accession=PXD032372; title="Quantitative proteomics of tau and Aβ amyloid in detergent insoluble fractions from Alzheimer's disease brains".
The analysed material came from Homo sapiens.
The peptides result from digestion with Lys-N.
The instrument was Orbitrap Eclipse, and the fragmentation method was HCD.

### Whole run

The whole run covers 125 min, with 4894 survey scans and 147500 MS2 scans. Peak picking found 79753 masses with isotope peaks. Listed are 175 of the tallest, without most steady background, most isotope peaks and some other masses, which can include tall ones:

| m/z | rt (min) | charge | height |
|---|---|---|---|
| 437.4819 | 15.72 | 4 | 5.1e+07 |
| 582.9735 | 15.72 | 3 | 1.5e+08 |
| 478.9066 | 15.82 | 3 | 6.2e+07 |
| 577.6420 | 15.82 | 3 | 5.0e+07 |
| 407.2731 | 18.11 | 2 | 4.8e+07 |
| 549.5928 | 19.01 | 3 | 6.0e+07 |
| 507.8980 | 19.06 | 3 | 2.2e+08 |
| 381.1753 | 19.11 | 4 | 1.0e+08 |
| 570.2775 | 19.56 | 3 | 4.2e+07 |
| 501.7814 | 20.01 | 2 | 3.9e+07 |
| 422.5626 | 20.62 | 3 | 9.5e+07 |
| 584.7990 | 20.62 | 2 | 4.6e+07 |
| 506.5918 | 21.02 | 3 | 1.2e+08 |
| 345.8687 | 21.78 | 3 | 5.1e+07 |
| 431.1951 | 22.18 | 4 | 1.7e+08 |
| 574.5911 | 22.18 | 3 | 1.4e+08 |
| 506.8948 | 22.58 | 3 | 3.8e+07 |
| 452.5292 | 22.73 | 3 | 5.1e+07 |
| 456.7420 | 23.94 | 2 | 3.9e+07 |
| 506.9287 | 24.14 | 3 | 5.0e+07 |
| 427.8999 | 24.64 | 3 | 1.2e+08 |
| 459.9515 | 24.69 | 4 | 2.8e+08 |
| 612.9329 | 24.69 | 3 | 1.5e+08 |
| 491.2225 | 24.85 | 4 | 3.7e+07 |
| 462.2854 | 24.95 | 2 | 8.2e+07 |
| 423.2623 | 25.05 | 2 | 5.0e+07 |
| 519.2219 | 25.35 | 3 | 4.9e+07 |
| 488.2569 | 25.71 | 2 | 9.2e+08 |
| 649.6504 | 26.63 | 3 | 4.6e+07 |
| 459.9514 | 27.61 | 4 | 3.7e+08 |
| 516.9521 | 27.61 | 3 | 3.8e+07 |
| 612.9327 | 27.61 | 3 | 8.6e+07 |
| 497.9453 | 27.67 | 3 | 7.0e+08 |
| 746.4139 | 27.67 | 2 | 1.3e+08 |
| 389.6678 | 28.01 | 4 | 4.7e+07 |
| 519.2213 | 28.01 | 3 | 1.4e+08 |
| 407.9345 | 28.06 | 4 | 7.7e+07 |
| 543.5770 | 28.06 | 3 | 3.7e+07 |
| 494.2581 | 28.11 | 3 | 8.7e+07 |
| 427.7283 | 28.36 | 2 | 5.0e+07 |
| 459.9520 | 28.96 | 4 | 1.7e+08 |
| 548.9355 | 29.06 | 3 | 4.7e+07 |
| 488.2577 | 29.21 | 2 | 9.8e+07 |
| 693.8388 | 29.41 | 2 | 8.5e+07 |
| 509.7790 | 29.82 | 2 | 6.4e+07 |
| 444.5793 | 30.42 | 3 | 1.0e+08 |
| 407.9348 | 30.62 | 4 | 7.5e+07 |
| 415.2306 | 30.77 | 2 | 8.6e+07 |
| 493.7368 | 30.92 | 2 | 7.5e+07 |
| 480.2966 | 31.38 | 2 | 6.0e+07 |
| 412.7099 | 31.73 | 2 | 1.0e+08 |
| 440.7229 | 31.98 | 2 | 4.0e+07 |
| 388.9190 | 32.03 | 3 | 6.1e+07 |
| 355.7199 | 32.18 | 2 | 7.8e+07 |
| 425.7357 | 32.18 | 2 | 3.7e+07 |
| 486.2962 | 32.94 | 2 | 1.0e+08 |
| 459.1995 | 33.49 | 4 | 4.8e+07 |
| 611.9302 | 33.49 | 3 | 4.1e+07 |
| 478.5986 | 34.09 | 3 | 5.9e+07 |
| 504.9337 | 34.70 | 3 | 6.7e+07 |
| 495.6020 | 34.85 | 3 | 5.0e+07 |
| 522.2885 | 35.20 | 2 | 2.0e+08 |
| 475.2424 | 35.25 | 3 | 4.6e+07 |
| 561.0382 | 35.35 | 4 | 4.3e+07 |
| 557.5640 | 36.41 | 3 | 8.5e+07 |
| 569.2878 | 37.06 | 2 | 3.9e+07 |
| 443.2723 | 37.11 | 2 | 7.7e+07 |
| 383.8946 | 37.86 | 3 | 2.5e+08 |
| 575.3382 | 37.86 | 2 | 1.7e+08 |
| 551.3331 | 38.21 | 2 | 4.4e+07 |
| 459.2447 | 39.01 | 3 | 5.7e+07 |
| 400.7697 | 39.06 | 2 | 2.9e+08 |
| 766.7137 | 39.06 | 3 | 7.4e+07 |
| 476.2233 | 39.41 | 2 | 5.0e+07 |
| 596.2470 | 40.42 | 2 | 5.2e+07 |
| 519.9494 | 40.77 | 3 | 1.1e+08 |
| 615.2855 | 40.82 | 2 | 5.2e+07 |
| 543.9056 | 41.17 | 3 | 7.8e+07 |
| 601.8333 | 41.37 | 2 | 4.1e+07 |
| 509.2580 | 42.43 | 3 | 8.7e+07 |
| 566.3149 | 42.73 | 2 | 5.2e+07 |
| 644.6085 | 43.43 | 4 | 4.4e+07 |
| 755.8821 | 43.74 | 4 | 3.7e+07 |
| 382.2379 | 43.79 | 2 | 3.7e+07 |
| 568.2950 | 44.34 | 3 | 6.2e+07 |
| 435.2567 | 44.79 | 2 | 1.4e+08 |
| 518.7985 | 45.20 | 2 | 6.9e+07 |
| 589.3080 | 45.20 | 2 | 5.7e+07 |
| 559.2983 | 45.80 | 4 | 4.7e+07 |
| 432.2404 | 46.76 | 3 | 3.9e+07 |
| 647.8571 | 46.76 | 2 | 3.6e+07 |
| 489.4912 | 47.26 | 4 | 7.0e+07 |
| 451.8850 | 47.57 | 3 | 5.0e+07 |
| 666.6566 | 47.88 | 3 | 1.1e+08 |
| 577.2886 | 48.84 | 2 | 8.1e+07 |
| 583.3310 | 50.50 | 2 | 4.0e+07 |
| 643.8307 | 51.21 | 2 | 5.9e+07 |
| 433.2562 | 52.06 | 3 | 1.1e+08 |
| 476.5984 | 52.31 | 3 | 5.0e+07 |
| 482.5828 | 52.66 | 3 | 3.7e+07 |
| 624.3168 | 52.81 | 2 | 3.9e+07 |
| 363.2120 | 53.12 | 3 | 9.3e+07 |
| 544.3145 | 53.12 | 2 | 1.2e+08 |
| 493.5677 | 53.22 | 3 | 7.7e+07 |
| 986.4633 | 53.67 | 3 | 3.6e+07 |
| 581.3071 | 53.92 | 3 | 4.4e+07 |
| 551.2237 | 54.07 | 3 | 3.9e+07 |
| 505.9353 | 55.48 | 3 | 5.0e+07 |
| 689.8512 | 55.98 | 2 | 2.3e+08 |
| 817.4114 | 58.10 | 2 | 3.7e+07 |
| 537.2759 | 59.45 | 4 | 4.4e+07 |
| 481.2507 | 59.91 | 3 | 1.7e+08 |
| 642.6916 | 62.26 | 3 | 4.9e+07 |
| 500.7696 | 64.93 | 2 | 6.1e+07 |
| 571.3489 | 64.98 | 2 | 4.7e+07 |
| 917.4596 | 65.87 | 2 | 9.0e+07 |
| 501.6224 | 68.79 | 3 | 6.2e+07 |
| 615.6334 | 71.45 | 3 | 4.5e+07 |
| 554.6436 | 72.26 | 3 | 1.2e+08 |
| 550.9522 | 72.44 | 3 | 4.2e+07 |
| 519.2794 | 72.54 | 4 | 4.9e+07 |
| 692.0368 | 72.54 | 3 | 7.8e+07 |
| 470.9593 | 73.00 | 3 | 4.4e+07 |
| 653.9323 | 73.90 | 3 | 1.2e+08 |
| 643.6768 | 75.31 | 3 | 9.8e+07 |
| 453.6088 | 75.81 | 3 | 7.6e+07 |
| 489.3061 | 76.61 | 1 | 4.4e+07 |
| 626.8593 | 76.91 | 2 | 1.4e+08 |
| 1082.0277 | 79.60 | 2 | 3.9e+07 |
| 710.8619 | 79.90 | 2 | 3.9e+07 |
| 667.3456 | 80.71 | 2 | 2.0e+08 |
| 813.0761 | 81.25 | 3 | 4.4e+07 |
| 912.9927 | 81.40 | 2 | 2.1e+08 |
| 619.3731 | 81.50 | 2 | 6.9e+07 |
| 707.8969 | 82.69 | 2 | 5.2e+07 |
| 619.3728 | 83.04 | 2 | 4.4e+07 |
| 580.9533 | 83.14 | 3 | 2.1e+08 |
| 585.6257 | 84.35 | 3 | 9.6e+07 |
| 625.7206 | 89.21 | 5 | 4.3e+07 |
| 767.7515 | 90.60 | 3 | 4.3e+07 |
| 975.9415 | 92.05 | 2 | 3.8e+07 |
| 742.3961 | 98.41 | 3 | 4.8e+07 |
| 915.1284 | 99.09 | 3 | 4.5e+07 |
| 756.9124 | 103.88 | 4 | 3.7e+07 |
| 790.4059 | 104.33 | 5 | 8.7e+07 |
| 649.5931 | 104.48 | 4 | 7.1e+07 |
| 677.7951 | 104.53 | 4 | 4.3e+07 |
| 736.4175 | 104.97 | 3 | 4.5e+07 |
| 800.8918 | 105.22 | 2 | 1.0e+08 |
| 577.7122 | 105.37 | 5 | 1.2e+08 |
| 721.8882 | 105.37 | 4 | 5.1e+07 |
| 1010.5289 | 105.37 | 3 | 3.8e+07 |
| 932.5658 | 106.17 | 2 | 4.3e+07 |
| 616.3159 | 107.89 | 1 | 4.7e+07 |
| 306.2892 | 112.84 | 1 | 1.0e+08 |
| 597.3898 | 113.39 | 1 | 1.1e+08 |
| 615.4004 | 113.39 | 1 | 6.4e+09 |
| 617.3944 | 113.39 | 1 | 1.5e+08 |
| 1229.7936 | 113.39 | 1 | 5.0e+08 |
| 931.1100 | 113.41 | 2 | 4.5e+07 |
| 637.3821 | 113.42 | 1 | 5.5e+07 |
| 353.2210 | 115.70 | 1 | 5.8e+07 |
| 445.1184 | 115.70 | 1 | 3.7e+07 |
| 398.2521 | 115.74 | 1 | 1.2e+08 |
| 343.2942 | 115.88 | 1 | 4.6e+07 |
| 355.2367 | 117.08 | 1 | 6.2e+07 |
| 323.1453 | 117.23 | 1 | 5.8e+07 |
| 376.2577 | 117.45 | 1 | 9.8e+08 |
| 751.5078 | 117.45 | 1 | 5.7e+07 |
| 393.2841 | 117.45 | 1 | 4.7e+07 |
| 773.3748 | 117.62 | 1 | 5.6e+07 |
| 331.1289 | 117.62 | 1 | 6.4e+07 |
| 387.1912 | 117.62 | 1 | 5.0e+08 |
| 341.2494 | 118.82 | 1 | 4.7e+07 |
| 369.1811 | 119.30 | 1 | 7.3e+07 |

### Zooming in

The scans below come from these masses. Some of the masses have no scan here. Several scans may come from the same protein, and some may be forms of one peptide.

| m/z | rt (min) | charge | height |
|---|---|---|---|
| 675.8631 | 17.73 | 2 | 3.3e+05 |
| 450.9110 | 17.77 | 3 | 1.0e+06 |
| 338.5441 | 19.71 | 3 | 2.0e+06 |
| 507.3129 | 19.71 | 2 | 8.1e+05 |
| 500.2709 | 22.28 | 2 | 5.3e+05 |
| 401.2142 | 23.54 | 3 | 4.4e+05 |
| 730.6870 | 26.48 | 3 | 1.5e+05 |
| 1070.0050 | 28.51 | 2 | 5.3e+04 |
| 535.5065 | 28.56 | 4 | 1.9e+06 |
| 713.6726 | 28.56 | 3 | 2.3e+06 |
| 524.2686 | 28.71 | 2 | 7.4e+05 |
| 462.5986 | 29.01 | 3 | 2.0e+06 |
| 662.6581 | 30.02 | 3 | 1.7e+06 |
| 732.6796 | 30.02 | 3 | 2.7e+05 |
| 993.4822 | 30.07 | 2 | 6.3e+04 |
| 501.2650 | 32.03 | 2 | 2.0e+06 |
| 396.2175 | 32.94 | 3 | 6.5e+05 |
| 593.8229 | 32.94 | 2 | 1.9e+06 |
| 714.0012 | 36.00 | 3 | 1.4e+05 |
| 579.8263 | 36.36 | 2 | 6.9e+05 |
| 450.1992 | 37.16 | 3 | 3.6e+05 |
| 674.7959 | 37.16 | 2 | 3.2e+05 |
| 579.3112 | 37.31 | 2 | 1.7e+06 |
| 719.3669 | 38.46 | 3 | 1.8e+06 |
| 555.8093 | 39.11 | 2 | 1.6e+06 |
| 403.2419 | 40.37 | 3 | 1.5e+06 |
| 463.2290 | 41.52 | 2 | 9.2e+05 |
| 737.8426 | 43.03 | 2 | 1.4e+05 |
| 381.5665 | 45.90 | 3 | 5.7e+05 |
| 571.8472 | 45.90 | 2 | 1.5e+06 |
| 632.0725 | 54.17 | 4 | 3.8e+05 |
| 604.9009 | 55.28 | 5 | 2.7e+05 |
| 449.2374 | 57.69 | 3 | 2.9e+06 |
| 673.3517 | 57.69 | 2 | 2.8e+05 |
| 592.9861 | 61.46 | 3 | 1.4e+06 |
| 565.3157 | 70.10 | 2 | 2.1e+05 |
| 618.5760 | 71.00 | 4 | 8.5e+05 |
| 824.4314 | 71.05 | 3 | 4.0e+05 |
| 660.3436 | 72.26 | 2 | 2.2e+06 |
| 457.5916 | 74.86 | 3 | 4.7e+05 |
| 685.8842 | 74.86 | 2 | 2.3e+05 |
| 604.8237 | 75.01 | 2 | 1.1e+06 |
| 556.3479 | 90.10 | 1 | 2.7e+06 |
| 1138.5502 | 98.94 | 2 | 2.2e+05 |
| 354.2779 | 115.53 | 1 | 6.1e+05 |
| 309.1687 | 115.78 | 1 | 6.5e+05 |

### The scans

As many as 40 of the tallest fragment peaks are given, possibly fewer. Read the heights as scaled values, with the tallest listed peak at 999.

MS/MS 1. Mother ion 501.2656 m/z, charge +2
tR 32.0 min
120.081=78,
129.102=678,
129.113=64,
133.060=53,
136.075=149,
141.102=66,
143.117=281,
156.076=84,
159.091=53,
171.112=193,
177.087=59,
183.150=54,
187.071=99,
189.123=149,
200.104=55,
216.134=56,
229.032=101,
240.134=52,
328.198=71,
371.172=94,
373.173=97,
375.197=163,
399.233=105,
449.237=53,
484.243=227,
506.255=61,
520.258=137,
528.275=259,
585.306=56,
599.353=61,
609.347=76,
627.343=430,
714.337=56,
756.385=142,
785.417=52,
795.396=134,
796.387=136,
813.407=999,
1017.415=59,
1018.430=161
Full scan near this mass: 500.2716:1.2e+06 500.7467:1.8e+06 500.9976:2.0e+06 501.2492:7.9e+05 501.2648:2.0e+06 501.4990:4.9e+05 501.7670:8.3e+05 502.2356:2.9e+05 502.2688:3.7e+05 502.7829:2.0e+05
Fragment matches: {"189.123": "y2", "328.198": "b3", "399.233": "b4", "528.275": "b5", "627.343": "b6", "756.385": "b7", "813.407": "b8", "171.112": "y2-H2O", "795.396": "b8-H2O", "796.387": "b8-NH3", "599.353": "a6", "785.417": "a8", "187.071": "int(EG)", "200.104": "int(AQ)"}
Sequences that fit:
* KAQAEVEGLG | high, 99%

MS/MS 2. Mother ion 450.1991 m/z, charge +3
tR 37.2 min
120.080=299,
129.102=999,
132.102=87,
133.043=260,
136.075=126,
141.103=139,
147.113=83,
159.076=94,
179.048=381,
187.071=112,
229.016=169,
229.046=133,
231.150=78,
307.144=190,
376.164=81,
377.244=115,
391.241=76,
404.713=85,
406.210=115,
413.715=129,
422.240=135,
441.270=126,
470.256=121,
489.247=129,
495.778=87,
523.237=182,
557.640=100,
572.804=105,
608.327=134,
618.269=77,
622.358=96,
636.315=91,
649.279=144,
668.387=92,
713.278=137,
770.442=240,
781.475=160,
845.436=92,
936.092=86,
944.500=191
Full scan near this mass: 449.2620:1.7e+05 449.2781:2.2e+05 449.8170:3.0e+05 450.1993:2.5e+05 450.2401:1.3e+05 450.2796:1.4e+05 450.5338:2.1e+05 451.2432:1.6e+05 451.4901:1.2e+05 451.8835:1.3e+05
Fragment matches: {"147.113": "y1", "307.144": "y2", "406.210": "y3", "713.278": "y5", "376.164": "b3", "523.237": "b4", "636.315": "b5", "129.102": "y1-H2O", "489.247": "y4-CH4SO", "649.279": "y5-CH4SO", "120.080": "immonium F", "133.043": "immonium C(cam)"}
Sequences that fit:
* KSC(+57.02)FLC(+57.02)M(+15.99)VC(+57.02)K | high, 99%

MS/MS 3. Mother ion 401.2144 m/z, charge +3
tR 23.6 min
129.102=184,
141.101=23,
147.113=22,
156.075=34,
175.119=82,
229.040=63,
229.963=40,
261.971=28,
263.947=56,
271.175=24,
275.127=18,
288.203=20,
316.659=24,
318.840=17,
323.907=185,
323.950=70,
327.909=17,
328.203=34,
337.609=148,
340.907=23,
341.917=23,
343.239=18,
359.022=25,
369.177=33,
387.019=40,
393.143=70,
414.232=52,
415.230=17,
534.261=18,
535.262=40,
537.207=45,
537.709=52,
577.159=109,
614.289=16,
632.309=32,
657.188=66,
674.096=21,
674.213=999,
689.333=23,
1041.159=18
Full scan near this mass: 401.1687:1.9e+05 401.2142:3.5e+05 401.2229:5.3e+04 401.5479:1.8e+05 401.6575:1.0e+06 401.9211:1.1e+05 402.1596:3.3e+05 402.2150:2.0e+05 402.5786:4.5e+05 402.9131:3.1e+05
Fragment matches: {"156.075": "y1", "535.262": "y4", "632.309": "y5", "316.659": "y5++", "689.333": "y6", "414.232": "b4"}
Sequences that fit:
* KEGVVGPELHH | fairly high, 90%

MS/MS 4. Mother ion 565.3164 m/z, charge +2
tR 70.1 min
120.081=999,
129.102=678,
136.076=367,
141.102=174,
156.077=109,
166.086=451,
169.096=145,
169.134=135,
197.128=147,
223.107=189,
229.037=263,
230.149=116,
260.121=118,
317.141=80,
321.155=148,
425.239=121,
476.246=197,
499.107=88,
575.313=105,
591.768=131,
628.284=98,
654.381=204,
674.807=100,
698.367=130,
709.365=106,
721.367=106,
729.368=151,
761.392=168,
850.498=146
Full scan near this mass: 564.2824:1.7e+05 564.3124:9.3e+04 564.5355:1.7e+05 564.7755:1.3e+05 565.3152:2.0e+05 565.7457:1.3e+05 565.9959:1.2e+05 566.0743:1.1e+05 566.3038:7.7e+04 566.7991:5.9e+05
Fragment matches: {"166.086": "y1", "223.107": "y2", "476.246": "y5", "575.313": "y6", "230.149": "b2", "654.381": "b6", "850.498": "b8", "169.134": "int(PV-CO)", "197.128": "int(PV)", "425.239": "int(PVEV)", "120.081": "immonium F"}
Sequences that fit:
* KTPVEVPVGGF | high, 99%

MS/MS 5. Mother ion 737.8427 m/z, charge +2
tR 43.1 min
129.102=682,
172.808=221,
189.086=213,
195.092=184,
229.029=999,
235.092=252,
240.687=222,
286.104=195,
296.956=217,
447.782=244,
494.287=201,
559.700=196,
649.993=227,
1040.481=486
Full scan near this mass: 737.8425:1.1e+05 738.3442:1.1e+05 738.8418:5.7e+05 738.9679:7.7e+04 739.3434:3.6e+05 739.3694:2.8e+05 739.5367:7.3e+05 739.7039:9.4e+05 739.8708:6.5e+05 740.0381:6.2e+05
Fragment matches: {"235.092": "y2", "1040.481": "b11"}
Sequences that fit:
* KGYGYGQGAGTLSTD | low, 60%
* another sequence or form | low, 40%

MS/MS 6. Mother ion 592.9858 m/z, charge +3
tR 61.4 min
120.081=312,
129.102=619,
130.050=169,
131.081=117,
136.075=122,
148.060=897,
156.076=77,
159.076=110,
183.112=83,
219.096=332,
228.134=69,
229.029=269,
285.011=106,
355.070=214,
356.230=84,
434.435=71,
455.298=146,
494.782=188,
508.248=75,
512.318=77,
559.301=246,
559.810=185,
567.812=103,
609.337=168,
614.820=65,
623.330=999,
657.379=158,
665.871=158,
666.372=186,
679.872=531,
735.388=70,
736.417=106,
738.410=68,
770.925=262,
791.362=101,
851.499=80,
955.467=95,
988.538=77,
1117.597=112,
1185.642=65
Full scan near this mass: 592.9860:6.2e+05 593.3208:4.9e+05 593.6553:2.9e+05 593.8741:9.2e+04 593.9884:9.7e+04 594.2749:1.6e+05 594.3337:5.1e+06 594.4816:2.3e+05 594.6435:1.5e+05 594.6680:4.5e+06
Fragment matches: {"148.060": "y1", "219.096": "y2", "356.230": "b4", "455.298": "b5", "512.318": "b6", "738.410": "b8", "851.499": "b9", "494.782": "b10++", "1117.597": "b11", "559.301": "b11++", "623.330": "b12++", "679.872": "b13++", "736.417": "b14++", "130.050": "y1-H2O", "183.112": "b2-NH3", "120.081": "b3-H2O++", "614.820": "b12-NH3++", "770.925": "b15-H2O++", "131.081": "int(SA-CO)", "159.076": "int(SA)", "228.134": "int(AGV)", "508.248": "int(LHEQ)"}
Sequences that fit:
* KAGVVGPELHEQLLSAE | high, 99%

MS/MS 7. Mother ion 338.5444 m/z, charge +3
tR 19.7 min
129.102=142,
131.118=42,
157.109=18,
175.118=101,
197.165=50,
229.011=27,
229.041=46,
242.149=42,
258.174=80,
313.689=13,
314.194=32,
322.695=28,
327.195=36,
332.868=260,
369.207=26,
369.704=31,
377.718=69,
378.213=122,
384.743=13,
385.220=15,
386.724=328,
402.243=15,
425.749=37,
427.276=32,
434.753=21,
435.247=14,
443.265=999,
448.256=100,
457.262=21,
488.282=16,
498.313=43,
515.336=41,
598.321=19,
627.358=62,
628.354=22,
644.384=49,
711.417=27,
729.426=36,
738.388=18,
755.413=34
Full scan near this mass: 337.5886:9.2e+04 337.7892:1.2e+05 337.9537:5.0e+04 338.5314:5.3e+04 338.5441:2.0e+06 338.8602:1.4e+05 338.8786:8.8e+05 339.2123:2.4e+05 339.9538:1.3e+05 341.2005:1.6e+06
Fragment matches: {"175.118": "y1", "515.336": "y4", "258.174": "y4++", "644.384": "y5", "322.695": "y5++", "386.724": "y6++", "443.265": "y7++", "157.109": "y1-H2O", "314.194": "y2-NH3", "427.276": "y3-NH3", "498.313": "y4-NH3", "627.358": "y5-NH3", "313.689": "y5-H2O++", "755.413": "y6-NH3", "377.718": "y6-H2O++", "378.213": "y6-NH3++", "434.753": "y7-NH3++", "332.868": "precursor-NH3+++", "242.149": "int(LQ)"}
Sequences that fit:
* KLQEALRR | high, 99%

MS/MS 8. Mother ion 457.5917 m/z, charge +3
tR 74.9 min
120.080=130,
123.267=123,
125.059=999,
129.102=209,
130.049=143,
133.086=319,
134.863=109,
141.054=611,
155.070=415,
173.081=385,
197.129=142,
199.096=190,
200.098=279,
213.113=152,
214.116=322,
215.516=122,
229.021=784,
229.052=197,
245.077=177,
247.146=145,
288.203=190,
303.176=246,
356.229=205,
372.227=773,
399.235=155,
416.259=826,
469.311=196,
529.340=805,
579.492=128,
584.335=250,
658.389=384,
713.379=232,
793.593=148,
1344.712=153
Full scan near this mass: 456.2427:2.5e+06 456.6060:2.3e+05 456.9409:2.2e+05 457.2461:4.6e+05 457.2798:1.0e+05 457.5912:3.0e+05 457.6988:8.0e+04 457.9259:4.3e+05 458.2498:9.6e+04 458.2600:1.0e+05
Fragment matches: {"288.203": "y2", "416.259": "y3", "529.340": "y4", "658.389": "y5", "356.229": "b3", "469.311": "b4", "584.335": "b5", "713.379": "b6", "399.235": "y3-NH3"}
Sequences that fit:
* KNLLDEELQRL | high, 99%

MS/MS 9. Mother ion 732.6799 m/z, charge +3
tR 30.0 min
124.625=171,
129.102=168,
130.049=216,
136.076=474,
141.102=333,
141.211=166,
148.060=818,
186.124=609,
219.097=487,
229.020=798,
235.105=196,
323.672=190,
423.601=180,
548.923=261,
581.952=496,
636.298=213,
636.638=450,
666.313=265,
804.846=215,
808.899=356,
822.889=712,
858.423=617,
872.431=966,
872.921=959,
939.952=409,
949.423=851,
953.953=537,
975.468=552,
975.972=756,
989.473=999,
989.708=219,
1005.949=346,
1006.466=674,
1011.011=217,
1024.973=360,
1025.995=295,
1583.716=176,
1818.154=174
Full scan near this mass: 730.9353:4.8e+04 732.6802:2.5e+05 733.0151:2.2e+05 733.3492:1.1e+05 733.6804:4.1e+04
Fragment matches: {"148.060": "y1", "219.097": "y2", "949.423": "y17++", "1005.949": "y18++", "186.124": "b1", "822.889": "b14++", "872.431": "b15++", "953.953": "b16++", "989.473": "b17++", "1024.973": "b18++", "130.049": "y1-H2O", "141.102": "b2-H2O++", "136.076": "immonium Y"}
Sequences that fit:
* (+57.02)-KIGGSERC(+57.02)PRC(+57.02)SQAVYAAE | very low, 35%
* K(+57.02)IGGSERC(+57.02)PRC(+57.02)SQAVYAAE | very low, 5%
* another sequence or form | low, 60%
The peaks do not settle the modification site.

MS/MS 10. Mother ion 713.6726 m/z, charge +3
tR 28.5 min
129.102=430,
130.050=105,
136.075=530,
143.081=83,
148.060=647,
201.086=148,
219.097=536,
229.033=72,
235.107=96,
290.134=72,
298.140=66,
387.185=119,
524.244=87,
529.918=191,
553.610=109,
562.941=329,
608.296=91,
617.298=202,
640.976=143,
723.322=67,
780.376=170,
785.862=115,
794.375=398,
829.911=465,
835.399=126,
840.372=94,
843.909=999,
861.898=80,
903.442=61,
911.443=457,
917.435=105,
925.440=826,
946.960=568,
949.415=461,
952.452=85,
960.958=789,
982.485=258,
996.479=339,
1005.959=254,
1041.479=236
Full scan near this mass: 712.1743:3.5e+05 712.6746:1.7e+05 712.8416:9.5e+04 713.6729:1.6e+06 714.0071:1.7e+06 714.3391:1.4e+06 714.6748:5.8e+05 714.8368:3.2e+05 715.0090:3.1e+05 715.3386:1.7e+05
Fragment matches: {"148.060": "y1", "219.097": "y2", "290.134": "y3", "949.415": "y17++", "1005.959": "y18++", "794.375": "b14++", "843.909": "b15++", "925.440": "b16++", "960.958": "b17++", "996.479": "b18++", "130.050": "y1-H2O", "201.086": "y2-H2O", "840.372": "y14-NH3++", "785.862": "b14-NH3++", "835.399": "b15-NH3++", "952.452": "b17-NH3++", "143.081": "int(AA)", "235.107": "int(YA)", "136.075": "immonium Y"}
Sequences that fit:
* KIGGSERC(+57.02)PRC(+57.02)SQAVYAAE | fairly high, 90%

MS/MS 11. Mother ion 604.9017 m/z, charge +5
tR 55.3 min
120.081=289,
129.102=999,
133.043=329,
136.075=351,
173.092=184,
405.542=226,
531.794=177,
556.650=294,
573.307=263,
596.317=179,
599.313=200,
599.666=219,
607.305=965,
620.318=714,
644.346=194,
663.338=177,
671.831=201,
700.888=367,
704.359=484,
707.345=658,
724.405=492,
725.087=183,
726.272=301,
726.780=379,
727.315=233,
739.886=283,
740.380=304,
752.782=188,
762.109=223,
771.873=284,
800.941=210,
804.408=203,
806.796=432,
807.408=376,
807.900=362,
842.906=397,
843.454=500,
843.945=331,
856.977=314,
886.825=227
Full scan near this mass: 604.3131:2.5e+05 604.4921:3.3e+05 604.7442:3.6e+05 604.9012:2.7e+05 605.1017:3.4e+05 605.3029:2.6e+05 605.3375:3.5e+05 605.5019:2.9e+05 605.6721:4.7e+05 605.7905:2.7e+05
Fragment matches: {"607.305": "y10++", "671.831": "y11++", "707.345": "y12++", "771.873": "y13++", "842.906": "y15++", "620.318": "b12++", "704.359": "b14++", "739.886": "b15++", "804.408": "b16++", "120.081": "immonium F"}
Sequences that fit:
* KTLPN(+0.98)GRDALDGPAAEAEPEHSFDGLRR | medium, 75%
* another sequence or form | very low, 25%

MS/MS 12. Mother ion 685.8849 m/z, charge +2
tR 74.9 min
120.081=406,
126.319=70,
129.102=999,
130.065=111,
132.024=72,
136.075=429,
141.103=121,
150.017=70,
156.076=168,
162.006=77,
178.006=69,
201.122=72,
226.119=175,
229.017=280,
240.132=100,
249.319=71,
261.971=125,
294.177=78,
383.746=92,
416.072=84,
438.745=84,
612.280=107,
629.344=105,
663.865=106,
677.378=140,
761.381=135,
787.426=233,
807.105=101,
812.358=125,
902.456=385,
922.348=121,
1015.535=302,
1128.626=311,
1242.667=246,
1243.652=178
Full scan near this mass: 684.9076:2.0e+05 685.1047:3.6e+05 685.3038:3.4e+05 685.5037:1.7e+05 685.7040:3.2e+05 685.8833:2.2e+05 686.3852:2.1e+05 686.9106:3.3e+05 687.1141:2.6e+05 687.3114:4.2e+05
Fragment matches: {"787.426": "y6", "902.456": "y7", "1015.535": "y8", "1128.626": "y9", "1242.667": "y10", "226.119": "b2-NH3", "677.378": "precursor-NH3++"}
Sequences that fit:
* KNLLDEELQRL | high, 99%

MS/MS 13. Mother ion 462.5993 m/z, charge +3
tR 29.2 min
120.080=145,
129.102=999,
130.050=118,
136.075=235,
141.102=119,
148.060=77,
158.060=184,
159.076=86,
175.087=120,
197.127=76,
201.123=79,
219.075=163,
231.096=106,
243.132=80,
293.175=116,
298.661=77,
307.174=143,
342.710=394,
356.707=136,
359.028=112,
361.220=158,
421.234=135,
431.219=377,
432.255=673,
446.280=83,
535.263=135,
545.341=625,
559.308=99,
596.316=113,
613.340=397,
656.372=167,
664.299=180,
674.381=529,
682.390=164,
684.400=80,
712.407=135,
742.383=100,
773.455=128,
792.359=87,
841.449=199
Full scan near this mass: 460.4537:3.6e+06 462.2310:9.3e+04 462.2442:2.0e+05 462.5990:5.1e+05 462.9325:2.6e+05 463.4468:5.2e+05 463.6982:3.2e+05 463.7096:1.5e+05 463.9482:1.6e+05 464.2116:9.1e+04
Fragment matches: {"361.220": "y3", "432.255": "y4", "545.341": "y5", "674.381": "y6", "773.455": "y7", "613.340": "b5", "307.174": "b5++", "712.407": "b6", "356.707": "b6++", "841.449": "b7", "421.234": "b7++", "656.372": "y6-H2O", "596.316": "b5-NH3", "298.661": "b5-NH3++", "159.076": "int(AS)", "243.132": "int(EL)"}
Sequences that fit:
* KRQAEVELASRV | fairly high, 90%

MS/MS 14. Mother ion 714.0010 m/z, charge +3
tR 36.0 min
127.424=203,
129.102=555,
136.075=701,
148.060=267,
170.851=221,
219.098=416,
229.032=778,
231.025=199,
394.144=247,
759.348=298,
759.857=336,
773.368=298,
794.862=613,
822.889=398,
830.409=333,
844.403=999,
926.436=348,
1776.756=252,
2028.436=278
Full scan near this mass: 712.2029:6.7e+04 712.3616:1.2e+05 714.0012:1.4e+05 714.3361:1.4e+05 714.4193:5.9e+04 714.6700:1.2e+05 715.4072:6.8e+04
Relative to scan 10, the neutral mass is about 0.99 Da heavier. Recurring here: scan 10's y1 and y2. Moved by the same mass, divided by the ion's charge: scan 10's b14++ to 794.862, b15++ to 844.403.
Fragment matches: {"148.060": "y1", "219.098": "y2", "759.348": "b13++", "794.862": "b14++", "844.403": "b15++", "136.075": "immonium Y", "759.857": "b13++ 13C"}
Sequences that fit:
* KIGGSERC(+57.02)PRC(+57.02)SQ(+0.98)AVYAAE | low, 55%
* KIGGSERC(+57.02)PR(+0.98)C(+57.02)SQAVYAAE | very low, 15%
* KIGGSER(+0.98)C(+57.02)PRC(+57.02)SQAVYAAE | very low, 15%
* another sequence or form | very low, 15%
The peaks do not settle the modification site.

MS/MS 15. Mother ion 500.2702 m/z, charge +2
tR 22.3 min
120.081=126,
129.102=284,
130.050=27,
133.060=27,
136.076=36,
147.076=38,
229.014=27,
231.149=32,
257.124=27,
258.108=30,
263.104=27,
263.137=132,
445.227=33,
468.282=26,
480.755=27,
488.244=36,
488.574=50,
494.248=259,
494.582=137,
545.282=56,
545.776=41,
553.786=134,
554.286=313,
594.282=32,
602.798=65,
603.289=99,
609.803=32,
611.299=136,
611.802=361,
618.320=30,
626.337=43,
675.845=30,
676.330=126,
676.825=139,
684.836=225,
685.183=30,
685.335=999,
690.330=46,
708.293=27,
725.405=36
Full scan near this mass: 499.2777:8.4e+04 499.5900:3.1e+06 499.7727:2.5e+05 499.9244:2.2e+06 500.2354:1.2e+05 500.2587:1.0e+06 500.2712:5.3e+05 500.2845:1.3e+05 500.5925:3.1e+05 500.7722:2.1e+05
Fragment matches: {"147.076": "y1", "626.337": "b6", "725.405": "b7", "130.050": "y1-NH3", "257.124": "y2-H2O", "258.108": "y2-NH3", "120.081": "immonium F"}
Sequences that fit:
* KAHAFAVQQ | fairly high, 90%

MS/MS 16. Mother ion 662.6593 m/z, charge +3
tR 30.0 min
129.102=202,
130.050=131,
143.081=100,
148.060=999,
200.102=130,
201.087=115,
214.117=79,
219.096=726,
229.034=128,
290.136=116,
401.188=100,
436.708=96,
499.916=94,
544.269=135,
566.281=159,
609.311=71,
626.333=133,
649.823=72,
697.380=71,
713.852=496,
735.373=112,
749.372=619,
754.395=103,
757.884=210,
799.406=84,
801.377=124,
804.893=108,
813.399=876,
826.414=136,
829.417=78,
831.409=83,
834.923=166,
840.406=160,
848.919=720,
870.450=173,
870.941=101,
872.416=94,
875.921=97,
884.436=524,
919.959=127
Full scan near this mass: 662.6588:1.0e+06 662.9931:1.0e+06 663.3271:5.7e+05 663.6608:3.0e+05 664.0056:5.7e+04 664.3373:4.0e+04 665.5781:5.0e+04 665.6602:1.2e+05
Fragment matches: {"148.060": "y1", "219.096": "y2", "290.136": "y3", "544.269": "b5", "801.377": "b7", "401.188": "b7++", "436.708": "b8++", "649.823": "b12++", "713.852": "b13++", "749.372": "b14++", "813.399": "b15++", "848.919": "b16++", "884.436": "b17++", "919.959": "b18++", "130.050": "y1-H2O", "201.087": "y2-H2O", "804.893": "b15-NH3++", "840.406": "b16-NH3++", "875.921": "b17-NH3++", "143.081": "int(AA)", "200.102": "int(QA)", "214.117": "int(AAA)"}
Sequences that fit:
* KQSAEEQAQARAQAQAAAE | high, 99%

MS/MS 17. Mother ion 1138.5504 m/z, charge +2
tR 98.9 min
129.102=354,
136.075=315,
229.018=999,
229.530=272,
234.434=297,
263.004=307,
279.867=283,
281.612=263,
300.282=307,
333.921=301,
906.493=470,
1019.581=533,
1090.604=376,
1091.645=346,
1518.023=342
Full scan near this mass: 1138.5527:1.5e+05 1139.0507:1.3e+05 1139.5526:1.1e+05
Fragment matches: {"906.493": "b8", "1019.581": "b9", "1090.604": "b10", "136.075": "immonium Y"}
Sequences that fit:
* KTISLTDFLAEDGGTGGGSTYVS | low, 60%
* another sequence or form | low, 40%

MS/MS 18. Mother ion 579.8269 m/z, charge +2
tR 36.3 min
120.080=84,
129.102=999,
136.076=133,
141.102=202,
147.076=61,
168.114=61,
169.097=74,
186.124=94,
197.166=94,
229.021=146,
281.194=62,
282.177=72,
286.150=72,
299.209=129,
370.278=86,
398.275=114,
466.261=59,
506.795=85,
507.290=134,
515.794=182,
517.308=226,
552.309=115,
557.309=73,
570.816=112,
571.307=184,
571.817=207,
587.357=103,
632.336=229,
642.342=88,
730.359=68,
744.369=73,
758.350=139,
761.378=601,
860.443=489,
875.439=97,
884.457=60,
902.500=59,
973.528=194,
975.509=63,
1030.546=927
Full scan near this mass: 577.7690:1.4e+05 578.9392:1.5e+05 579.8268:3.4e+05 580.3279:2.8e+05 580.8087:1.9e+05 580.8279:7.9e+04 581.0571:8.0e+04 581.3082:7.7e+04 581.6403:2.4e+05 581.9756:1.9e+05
Fragment matches: {"147.076": "y1", "517.308": "y4", "632.336": "y5", "761.378": "y6", "860.443": "y7", "973.528": "y8", "1030.546": "y9", "186.124": "b2", "299.209": "b3", "398.275": "b4", "642.342": "b6", "506.795": "b9++", "286.150": "y2-NH3", "168.114": "b2-H2O", "169.097": "b2-NH3", "281.194": "b3-H2O", "282.177": "b3-NH3", "370.278": "a4", "570.816": "precursor-H2O++", "571.307": "precursor-NH3++"}
Sequences that fit:
* KGLVEDTLRQ | high, 99%

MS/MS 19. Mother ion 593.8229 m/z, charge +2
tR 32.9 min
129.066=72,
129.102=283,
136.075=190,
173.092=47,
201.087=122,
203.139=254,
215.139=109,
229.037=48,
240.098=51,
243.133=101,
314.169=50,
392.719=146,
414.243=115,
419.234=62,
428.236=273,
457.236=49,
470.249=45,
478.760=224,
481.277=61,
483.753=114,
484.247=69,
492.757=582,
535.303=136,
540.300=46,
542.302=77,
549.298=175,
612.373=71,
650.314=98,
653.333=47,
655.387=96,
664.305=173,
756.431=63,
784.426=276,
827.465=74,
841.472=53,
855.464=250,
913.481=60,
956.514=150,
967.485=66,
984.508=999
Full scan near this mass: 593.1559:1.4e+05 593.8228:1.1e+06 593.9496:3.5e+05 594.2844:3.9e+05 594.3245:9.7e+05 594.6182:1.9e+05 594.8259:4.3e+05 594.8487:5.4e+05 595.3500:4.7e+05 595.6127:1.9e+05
Fragment matches: {"203.139": "y2", "542.302": "b4", "655.387": "b5", "784.426": "b6", "392.719": "b6++", "855.464": "b7", "428.236": "b7++", "984.508": "b8", "492.757": "b8++", "549.298": "b9++", "314.169": "y3-H2O", "419.234": "b7-H2O++", "967.485": "b8-NH3", "483.753": "b8-H2O++", "484.247": "b8-NH3++", "756.431": "a6", "827.465": "a7", "956.514": "a8", "173.092": "int(EA-CO)", "201.087": "int(EA)", "215.139": "int(EL-CO)", "243.133": "int(EL)"}
Sequences that fit:
* KRQELEAELA | high, 99%

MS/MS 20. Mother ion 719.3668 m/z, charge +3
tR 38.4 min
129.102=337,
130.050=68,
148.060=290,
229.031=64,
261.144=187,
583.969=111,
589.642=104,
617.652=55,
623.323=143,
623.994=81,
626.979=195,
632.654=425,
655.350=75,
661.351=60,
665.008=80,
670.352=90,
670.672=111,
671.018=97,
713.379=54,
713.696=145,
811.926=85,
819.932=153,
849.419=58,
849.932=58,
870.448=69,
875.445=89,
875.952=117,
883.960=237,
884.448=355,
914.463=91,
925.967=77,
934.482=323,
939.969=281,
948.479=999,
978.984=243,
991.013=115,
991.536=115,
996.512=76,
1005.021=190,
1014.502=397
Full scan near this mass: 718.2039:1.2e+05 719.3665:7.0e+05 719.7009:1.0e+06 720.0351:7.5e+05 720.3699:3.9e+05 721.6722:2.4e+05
Fragment matches: {"148.060": "y1", "261.144": "y2", "849.932": "y14++", "914.463": "y15++", "978.984": "y16++", "1014.502": "y17++", "819.932": "b14++", "883.960": "b15++", "948.479": "b16++", "1005.021": "b17++", "130.050": "y1-H2O", "875.445": "b15-NH3++", "939.969": "b16-NH3++", "996.512": "b17-NH3++", "713.696": "precursor-NH3+++", "875.952": "b15-NH3++ 13C"}
Sequences that fit:
* KAEEQAVRQRELAEQELE | fairly high, 90%

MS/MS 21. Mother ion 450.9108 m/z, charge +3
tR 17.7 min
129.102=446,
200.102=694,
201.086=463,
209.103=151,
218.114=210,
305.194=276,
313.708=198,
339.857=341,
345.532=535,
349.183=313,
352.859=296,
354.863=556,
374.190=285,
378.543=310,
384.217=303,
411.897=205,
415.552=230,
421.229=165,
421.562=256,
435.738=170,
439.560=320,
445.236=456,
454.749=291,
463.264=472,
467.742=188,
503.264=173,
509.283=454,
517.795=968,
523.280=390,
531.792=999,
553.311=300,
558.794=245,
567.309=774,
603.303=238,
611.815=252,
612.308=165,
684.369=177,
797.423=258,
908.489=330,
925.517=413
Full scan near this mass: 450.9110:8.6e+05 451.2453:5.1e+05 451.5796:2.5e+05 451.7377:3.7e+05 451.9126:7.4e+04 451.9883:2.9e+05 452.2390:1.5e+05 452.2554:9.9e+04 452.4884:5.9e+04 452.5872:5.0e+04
Fragment matches: {"218.114": "y2", "611.815": "y11++", "925.517": "b8", "463.264": "b8++", "531.792": "b9++", "567.309": "b10++", "200.102": "y2-H2O", "201.086": "y2-NH3", "603.303": "y11-NH3++", "908.489": "b8-NH3", "454.749": "b8-NH3++", "523.280": "b9-NH3++", "558.794": "b10-NH3++", "445.236": "precursor-NH3+++"}
Sequences that fit:
* KQRQLAEAHAQA | fairly high, 90%

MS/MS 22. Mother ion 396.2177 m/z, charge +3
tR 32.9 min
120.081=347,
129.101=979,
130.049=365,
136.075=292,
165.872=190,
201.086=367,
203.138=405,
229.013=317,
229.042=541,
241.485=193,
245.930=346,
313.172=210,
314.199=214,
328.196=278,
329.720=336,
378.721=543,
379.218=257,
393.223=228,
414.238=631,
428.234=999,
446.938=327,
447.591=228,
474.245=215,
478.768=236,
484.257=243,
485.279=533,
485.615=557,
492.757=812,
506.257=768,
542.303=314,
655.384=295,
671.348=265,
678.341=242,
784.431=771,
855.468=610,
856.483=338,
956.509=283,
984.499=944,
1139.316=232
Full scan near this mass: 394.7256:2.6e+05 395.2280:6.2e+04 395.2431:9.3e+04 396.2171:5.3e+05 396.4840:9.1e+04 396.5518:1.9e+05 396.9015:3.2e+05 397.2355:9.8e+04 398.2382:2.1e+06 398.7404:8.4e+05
The same neutral mass as scan 19, at another charge and at about the same time. The peaks in common include scan 19's b4, b5, b6, b7, b7++, b8, b8++ and y2.
Fragment matches: {"203.138": "y2", "542.303": "b4", "655.384": "b5", "328.196": "b5++", "784.431": "b6", "855.468": "b7", "428.234": "b7++", "984.499": "b8", "492.757": "b8++", "956.509": "a8"}
Sequences that fit:
* KRQELEAELA | high, 99%

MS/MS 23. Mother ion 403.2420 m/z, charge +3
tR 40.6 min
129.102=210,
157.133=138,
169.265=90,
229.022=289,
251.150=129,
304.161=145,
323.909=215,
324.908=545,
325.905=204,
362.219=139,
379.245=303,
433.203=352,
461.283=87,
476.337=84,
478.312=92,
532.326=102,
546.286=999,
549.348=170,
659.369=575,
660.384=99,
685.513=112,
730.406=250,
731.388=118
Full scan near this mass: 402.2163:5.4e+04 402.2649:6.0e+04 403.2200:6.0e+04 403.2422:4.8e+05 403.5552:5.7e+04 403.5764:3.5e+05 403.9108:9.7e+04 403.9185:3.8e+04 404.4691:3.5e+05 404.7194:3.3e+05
Fragment matches: {"304.161": "y2", "433.203": "y3", "546.286": "y4", "659.369": "y5", "730.406": "y6", "379.245": "b3", "478.312": "b4", "549.348": "b5", "362.219": "b3-NH3", "461.283": "b4-NH3", "532.326": "b5-NH3", "251.150": "int(LH)"}
Sequences that fit:
* KLHVAILERE | high, 99%

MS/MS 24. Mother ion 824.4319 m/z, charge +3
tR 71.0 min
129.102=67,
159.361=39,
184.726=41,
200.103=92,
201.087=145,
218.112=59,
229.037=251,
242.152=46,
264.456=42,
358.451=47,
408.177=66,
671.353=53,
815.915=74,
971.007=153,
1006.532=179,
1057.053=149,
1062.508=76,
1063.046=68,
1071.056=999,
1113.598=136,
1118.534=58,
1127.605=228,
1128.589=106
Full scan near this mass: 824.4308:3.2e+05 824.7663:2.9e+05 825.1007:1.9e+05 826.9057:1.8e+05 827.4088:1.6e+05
Fragment matches: {"218.112": "y2", "1118.534": "y10", "971.007": "b16++", "1006.532": "b17++", "1071.056": "b18++", "1127.605": "b19++", "200.103": "y2-H2O", "201.087": "y2-NH3", "671.353": "y12-H2O++"}
Sequences that fit:
* KRSIQEELQQLRQSSEAEIQA | fairly high, 90%

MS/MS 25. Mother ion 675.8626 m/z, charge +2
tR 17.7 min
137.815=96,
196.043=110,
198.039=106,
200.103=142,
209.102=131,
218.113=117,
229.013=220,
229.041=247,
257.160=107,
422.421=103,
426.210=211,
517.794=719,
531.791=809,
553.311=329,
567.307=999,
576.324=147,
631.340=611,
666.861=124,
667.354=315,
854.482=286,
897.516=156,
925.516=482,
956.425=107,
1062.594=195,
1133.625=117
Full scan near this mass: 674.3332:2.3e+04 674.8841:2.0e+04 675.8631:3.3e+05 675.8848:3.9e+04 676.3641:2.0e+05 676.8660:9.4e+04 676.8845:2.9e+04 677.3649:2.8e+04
The same neutral mass as scan 21, at another charge and at about the same time. The peaks in common include scan 21's b8, b9++, b10++ and y2.
Fragment matches: {"218.113": "y2", "426.210": "y4", "257.160": "b2", "854.482": "b7", "925.516": "b8", "1062.594": "b9", "531.791": "b9++", "1133.625": "b10", "567.307": "b10++", "631.340": "b11++", "200.103": "y2-H2O", "666.861": "precursor-H2O++", "667.354": "precursor-NH3++", "209.102": "int(AH)"}
Sequences that fit:
* KQRQLAEAHAQA | high, 99%

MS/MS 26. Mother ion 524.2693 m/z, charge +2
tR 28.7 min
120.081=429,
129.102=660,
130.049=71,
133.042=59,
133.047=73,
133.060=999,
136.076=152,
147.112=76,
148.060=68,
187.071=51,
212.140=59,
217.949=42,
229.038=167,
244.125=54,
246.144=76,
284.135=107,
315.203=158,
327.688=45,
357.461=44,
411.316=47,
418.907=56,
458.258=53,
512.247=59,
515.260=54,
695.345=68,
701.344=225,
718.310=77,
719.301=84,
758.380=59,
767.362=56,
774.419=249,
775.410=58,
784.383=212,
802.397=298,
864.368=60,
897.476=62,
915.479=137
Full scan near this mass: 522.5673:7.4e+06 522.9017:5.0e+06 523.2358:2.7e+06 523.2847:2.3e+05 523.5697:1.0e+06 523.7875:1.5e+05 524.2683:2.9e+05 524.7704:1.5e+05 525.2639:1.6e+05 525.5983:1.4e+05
Fragment matches: {"133.060": "y1", "246.144": "y2", "458.258": "b4", "701.344": "b6", "802.397": "b7", "915.479": "b8", "784.383": "b7-H2O", "897.476": "b8-H2O", "515.260": "precursor-H2O++"}
Sequences that fit:
* KSLENETLN | high, 99%

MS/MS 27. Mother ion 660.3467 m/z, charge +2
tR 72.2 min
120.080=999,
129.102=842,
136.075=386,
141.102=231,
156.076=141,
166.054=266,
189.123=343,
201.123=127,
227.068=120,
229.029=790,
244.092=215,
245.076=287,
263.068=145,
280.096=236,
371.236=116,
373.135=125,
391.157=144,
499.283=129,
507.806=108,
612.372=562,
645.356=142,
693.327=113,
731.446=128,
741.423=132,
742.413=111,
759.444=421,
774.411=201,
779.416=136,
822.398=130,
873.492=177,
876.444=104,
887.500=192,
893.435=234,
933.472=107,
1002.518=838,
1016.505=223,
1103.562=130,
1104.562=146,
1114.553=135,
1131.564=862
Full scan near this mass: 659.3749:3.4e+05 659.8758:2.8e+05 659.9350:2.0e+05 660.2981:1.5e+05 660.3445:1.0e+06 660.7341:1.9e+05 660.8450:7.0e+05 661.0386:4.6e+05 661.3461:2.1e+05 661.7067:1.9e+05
Fragment matches: {"189.123": "y2", "371.236": "b3", "499.283": "b4", "612.372": "b5", "759.444": "b6", "887.500": "b7", "1002.518": "b8", "1131.564": "b9", "741.423": "b6-H2O", "742.413": "b6-NH3", "1114.553": "b9-NH3", "731.446": "a6", "227.068": "int(DE-H2O)", "244.092": "int(QD)", "245.076": "int(DE)", "373.135": "int(QDE)", "120.080": "immonium F"}
Sequences that fit:
* KLEQLFQDEVA | high, 99%

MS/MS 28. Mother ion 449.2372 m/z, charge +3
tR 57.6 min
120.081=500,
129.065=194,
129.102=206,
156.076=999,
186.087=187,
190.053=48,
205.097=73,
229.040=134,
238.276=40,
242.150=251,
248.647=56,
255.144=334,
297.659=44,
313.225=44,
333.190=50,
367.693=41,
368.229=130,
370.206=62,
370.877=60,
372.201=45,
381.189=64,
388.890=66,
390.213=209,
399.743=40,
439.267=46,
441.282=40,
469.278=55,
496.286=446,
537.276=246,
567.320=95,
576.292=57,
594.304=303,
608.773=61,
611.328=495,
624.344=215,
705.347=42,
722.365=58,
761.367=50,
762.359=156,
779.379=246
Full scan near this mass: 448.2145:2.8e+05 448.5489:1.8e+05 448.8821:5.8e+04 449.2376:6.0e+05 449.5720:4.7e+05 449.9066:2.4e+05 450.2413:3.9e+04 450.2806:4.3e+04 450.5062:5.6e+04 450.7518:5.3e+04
Fragment matches: {"156.076": "y1", "255.144": "y2", "368.229": "y3", "439.267": "y4", "496.286": "y5", "248.647": "y5++", "567.320": "y6", "624.344": "y7", "333.190": "b3", "390.213": "b4", "537.276": "b5", "594.304": "b6", "297.659": "b6++", "722.365": "b7", "779.379": "b8", "372.201": "b4-H2O", "576.292": "b6-H2O", "705.347": "b7-NH3", "761.367": "b8-H2O", "762.359": "b8-NH3", "381.189": "b8-H2O++", "129.065": "int(GA)", "186.087": "int(GQ)", "205.097": "int(GF)", "242.150": "int(GAL)", "120.081": "immonium F"}
Sequences that fit:
* KGFGFGQGAGALVH | high, 99%

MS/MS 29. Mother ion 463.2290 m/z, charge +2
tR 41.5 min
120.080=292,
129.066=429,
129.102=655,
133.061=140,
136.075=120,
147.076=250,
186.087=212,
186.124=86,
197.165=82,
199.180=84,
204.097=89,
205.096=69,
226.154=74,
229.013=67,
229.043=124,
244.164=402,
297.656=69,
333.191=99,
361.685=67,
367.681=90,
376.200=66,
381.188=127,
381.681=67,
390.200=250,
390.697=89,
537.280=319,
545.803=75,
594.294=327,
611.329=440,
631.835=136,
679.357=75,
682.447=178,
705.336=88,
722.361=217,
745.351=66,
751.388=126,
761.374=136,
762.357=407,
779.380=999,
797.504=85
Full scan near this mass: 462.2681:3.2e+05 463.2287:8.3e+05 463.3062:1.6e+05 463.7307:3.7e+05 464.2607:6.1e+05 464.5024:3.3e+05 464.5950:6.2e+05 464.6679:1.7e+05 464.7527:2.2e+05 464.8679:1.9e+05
Against scan 28, this peptide measures about 420.25 Da lighter. The peaks in common include scan 28's b3, b5, b6, b6++, b7 and b8. Moved by the same mass: that scan's y6 to 147.076 (y2 here), y7 to 204.097 (y3 here).
Fragment matches: {"147.076": "y2", "204.097": "y3", "186.124": "b2", "333.191": "b3", "537.280": "b5", "594.294": "b6", "297.656": "b6++", "722.361": "b7", "361.685": "b7++", "779.380": "b8", "390.200": "b8++", "129.066": "y2-H2O", "186.087": "y3-H2O", "705.336": "b7-NH3", "761.374": "b8-H2O", "762.357": "b8-NH3", "381.188": "b8-H2O++", "381.681": "b8-NH3++", "751.388": "a8", "205.096": "int(GF)", "120.080": "immonium F"}
Sequences that fit:
* KGFGFGQGAG | high, 99%

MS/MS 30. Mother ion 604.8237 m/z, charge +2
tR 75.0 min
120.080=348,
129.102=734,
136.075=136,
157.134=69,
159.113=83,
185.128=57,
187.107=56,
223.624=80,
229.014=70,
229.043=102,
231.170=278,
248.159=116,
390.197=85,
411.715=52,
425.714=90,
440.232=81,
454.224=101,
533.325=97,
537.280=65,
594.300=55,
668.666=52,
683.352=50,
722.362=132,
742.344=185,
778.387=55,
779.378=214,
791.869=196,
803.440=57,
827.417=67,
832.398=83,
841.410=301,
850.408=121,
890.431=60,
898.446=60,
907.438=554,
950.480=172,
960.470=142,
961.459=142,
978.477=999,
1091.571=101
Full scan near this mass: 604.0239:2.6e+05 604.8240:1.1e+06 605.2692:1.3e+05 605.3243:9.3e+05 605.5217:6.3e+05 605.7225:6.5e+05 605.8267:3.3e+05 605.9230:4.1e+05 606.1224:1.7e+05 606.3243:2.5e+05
Compared with scan 28, the neutral mass is about 137.06 Da lighter. Shared peaks include scan 28's b5, b6, b7 and b8. Shifted by that mass: that scan's y3 to 231.170 (y2 here).
Fragment matches: {"231.170": "y2", "537.280": "b5", "594.300": "b6", "722.362": "b7", "779.378": "b8", "390.197": "b8++", "850.408": "b9", "425.714": "b9++", "907.438": "b10", "454.224": "b10++", "978.477": "b11", "1091.571": "b12", "832.398": "b9-H2O", "960.470": "b11-H2O", "961.459": "b11-NH3", "950.480": "a11", "157.134": "int(AL-CO)", "185.128": "int(AL)", "120.080": "immonium F"}
Sequences that fit:
* KGFGFGQGAGALV | high, 99%

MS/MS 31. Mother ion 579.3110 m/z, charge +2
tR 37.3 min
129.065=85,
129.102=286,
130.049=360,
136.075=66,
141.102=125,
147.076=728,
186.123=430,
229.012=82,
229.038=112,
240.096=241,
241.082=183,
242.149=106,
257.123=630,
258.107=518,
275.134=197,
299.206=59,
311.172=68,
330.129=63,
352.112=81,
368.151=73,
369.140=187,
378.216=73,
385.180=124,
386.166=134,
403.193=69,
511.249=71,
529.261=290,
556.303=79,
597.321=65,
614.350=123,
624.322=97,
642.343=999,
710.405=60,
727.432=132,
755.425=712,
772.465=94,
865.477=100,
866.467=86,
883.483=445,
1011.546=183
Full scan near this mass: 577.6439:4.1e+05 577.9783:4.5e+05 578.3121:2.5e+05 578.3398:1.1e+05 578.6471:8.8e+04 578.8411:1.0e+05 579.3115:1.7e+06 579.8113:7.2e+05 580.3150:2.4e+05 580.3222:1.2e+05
Fragment matches: {"147.076": "y1", "275.134": "y2", "403.193": "y3", "529.261": "b5", "642.343": "b6", "755.425": "b7", "378.216": "b7++", "883.483": "b8", "1011.546": "b9", "129.065": "y1-H2O", "130.049": "y1-NH3", "257.123": "y2-H2O", "258.107": "y2-NH3", "385.180": "y3-H2O", "386.166": "y3-NH3", "311.172": "b3-H2O", "511.249": "b5-H2O", "865.477": "b8-H2O", "866.467": "b8-NH3", "614.350": "a6", "727.432": "a7", "242.149": "int(LQ)", "330.129": "int(EAE)"}
Sequences that fit:
* KAEAELLQQQ | high, 99%

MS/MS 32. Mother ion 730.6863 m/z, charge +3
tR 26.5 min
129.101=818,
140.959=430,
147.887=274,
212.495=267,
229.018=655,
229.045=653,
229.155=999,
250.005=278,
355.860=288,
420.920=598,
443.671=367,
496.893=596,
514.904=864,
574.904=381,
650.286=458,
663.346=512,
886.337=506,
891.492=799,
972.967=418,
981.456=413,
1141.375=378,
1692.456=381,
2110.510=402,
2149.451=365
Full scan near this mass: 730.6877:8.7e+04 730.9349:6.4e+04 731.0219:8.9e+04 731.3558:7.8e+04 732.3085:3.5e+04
Fragment matches: {"229.155": "y2", "891.492": "y8", "886.337": "b7", "443.671": "b7++", "650.286": "b11++", "981.456": "b17++", "663.346": "int(PPKPDQ)"}
Sequences that fit:
* KEEDC(+57.02)HSPTSKPPKPDQPL | low, 60%
* another sequence or form | low, 40%

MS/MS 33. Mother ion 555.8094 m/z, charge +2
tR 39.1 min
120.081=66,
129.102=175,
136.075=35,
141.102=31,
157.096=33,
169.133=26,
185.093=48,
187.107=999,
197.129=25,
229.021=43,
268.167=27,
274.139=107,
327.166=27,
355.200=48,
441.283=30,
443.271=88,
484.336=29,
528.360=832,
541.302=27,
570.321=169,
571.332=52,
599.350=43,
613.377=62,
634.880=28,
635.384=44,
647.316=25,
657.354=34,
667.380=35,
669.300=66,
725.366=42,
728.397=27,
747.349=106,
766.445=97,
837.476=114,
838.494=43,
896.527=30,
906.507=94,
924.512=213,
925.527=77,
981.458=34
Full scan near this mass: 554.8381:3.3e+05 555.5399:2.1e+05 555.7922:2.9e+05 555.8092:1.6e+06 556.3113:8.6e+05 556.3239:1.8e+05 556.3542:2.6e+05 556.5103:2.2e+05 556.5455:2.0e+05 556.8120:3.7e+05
Fragment matches: {"187.107": "y2", "274.139": "y3", "541.302": "y6", "441.283": "b4", "570.321": "b5", "667.380": "b6", "766.445": "b7", "837.476": "b8", "924.512": "b9", "327.166": "y4-H2O", "906.507": "b9-H2O", "157.096": "int(SP-CO)", "169.133": "int(PV-CO)", "185.093": "int(SP)", "197.129": "int(PV)", "268.167": "int(PVA)"}
Sequences that fit:
* KAQLEPVASPA | high, 99%

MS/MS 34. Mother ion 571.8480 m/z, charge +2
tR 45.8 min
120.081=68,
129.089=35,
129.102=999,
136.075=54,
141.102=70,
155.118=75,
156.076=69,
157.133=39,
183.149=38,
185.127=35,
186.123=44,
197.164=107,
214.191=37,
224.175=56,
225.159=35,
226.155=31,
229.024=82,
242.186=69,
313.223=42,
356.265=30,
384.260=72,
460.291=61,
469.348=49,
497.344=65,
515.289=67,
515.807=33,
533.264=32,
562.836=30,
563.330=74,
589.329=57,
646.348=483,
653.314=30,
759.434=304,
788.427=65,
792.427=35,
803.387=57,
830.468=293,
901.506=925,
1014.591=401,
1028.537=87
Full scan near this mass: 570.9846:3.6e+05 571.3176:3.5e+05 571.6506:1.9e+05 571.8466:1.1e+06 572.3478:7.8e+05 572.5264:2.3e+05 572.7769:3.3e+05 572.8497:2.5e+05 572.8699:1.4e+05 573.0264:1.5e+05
Fragment matches: {"460.291": "y4", "589.329": "y5", "646.348": "y6", "759.434": "y7", "830.468": "y8", "901.506": "y9", "1014.591": "y10", "242.186": "b2", "313.223": "b3", "384.260": "b4", "497.344": "b5", "224.175": "b2-H2O", "225.159": "b2-NH3", "214.191": "a2", "356.265": "a4", "469.348": "a5", "562.836": "precursor-H2O++", "563.330": "precursor-NH3++", "157.133": "int(LA-CO)", "185.127": "int(LA)"}
Sequences that fit:
* KLAAIGEATRL | high, 99%

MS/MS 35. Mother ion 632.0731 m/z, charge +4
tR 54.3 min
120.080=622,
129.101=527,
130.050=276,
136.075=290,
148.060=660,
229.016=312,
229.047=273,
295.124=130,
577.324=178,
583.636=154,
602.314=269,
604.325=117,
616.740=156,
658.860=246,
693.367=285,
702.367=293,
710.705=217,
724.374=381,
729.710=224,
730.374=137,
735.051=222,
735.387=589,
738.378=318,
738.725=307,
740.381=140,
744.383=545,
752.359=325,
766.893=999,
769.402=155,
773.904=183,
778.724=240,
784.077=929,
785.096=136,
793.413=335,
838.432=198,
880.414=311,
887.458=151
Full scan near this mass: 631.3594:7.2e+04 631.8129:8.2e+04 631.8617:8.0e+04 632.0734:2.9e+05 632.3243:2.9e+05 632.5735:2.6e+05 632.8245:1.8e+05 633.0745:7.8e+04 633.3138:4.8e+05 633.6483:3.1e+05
Fragment matches: {"148.060": "y1", "295.124": "y2", "752.359": "y6", "880.414": "y7", "577.324": "b10++", "658.860": "b11++", "702.367": "b12++", "766.893": "b13++", "887.458": "b15++", "710.705": "b18+++", "744.383": "b19+++", "793.413": "b20+++", "130.050": "y1-H2O", "693.367": "b12-H2O++", "120.080": "immonium F", "136.075": "immonium Y"}
Sequences that fit:
* KAARARQEELYSELQARETFE | fairly high, 90%

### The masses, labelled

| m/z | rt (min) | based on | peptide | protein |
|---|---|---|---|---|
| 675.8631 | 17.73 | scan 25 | KQRQLAEAHAQA | PLEC |
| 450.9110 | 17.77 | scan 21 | KQRQLAEAHAQA | PLEC |
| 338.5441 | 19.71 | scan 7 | KLQEALRR | PLEC |
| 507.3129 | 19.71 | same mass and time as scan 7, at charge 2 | KLQEALRR | PLEC |
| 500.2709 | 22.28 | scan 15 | KAHAFAVQQ | PLEC |
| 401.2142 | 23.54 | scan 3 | KEGVVGPELHH | PLEC |
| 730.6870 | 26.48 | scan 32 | KEEDC(+57.02)HSPTSKPPKPDQPL (uncertain) | EIF4B, if the peptide is right |
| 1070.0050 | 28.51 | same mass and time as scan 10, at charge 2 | KIGGSERC(+57.02)PRC(+57.02)SQAVYAAE | CSRP1 |
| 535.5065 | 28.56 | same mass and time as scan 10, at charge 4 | KIGGSERC(+57.02)PRC(+57.02)SQAVYAAE | CSRP1 |
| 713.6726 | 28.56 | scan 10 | KIGGSERC(+57.02)PRC(+57.02)SQAVYAAE | CSRP1 |
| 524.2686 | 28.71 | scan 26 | KSLENETLN | EIF4B |
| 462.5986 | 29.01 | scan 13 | KRQAEVELASRV | PLEC |
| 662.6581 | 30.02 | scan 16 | KQSAEEQAQARAQAQAAAE | PLEC |
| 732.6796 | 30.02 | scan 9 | (+57.02)-KIGGSERC(+57.02)PRC(+57.02)SQAVYAAE (only a guess) | CSRP1, if the peptide is right |
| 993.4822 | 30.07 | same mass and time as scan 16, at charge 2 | KQSAEEQAQARAQAQAAAE | PLEC |
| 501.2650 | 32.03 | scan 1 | KAQAEVEGLG | PLEC |
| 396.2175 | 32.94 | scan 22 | KRQELEAELA | PLEC |
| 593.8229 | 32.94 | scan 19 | KRQELEAELA | PLEC |
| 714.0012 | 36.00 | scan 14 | KIGGSERC(+57.02)PRC(+57.02)SQ(+0.98)AVYAAE (uncertain) | CSRP1, if the peptide is right |
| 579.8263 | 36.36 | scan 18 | KGLVEDTLRQ | PLEC |
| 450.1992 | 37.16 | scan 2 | KSC(+57.02)FLC(+57.02)M(+15.99)VC(+57.02)K | CSRP1 |
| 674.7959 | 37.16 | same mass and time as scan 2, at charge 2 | KSC(+57.02)FLC(+57.02)M(+15.99)VC(+57.02)K | CSRP1 |
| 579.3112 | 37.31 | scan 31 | KAEAELLQQQ | PLEC |
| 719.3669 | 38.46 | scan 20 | KAEEQAVRQRELAEQELE | PLEC |
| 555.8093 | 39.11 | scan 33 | KAQLEPVASPA | PLEC |
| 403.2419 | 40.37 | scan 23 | KLHVAILERE | PLEC |
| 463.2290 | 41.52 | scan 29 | KGFGFGQGAG | CSRP1 |
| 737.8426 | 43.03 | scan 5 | KGYGYGQGAGTLSTD (uncertain) | CSRP1, if the peptide is right |
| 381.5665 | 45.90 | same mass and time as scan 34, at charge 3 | KLAAIGEATRL | PLEC |
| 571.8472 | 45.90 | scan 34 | KLAAIGEATRL | PLEC |
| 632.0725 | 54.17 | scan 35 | KAARARQEELYSELQARETFE | PLEC |
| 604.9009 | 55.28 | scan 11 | KTLPN(+0.98)GRDALDGPAAEAEPEHSFDGLRR (uncertain) | PLEC, if the peptide is right |
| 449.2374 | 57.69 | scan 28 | KGFGFGQGAGALVH | CSRP1 |
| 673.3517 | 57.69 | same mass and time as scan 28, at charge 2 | KGFGFGQGAGALVH | CSRP1 |
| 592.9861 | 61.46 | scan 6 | KAGVVGPELHEQLLSAE | PLEC |
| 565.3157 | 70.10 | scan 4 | KTPVEVPVGGF | PLEC |
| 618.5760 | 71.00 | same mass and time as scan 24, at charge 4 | KRSIQEELQQLRQSSEAEIQA | PLEC |
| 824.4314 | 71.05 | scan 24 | KRSIQEELQQLRQSSEAEIQA | PLEC |
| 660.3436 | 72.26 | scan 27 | KLEQLFQDEVA | PLEC |
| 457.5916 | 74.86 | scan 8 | KNLLDEELQRL | PLEC |
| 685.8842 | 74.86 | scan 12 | KNLLDEELQRL | PLEC |
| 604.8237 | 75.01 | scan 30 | KGFGFGQGAGALV | CSRP1 |
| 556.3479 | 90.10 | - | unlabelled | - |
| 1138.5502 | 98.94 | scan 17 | KTISLTDFLAEDGGTGGGSTYVS (uncertain) | EIF4B, if the peptide is right |
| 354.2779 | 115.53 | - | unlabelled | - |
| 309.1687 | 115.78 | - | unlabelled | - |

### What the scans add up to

- Scans 1, 3, 4, 6, 7, 8, 12, 13, 15, 16, 18, 19, 20, 21, 22, 23, 24, 25, 27, 31, 33, 34 and 35: 20 peptides of Plectin (PLEC, Q15149). These scans cover residues 509-518, 877-884, 1165-1174, 1427-1437, 1508-1519, 1552-1572, 1647-1658, 1815-1832, 1886-1895, 1975-1985, 2047-2056, 2189-2197, 2255-2273, 2339-2349, 2463-2472, 2652-2662, 2892-2902, 3352-3383 and 3551-3567 of its 4684 residues. Scan 11 may belong here too.
- Scans 2, 10, 28, 29 and 30: 5 peptides of Cysteine and glycine-rich protein 1 (CSRP1, P21291). These scans cover residues 32-41, 112-130 and 178-191 of its 193 residues. Scans 5, 9 and 14 may belong here too.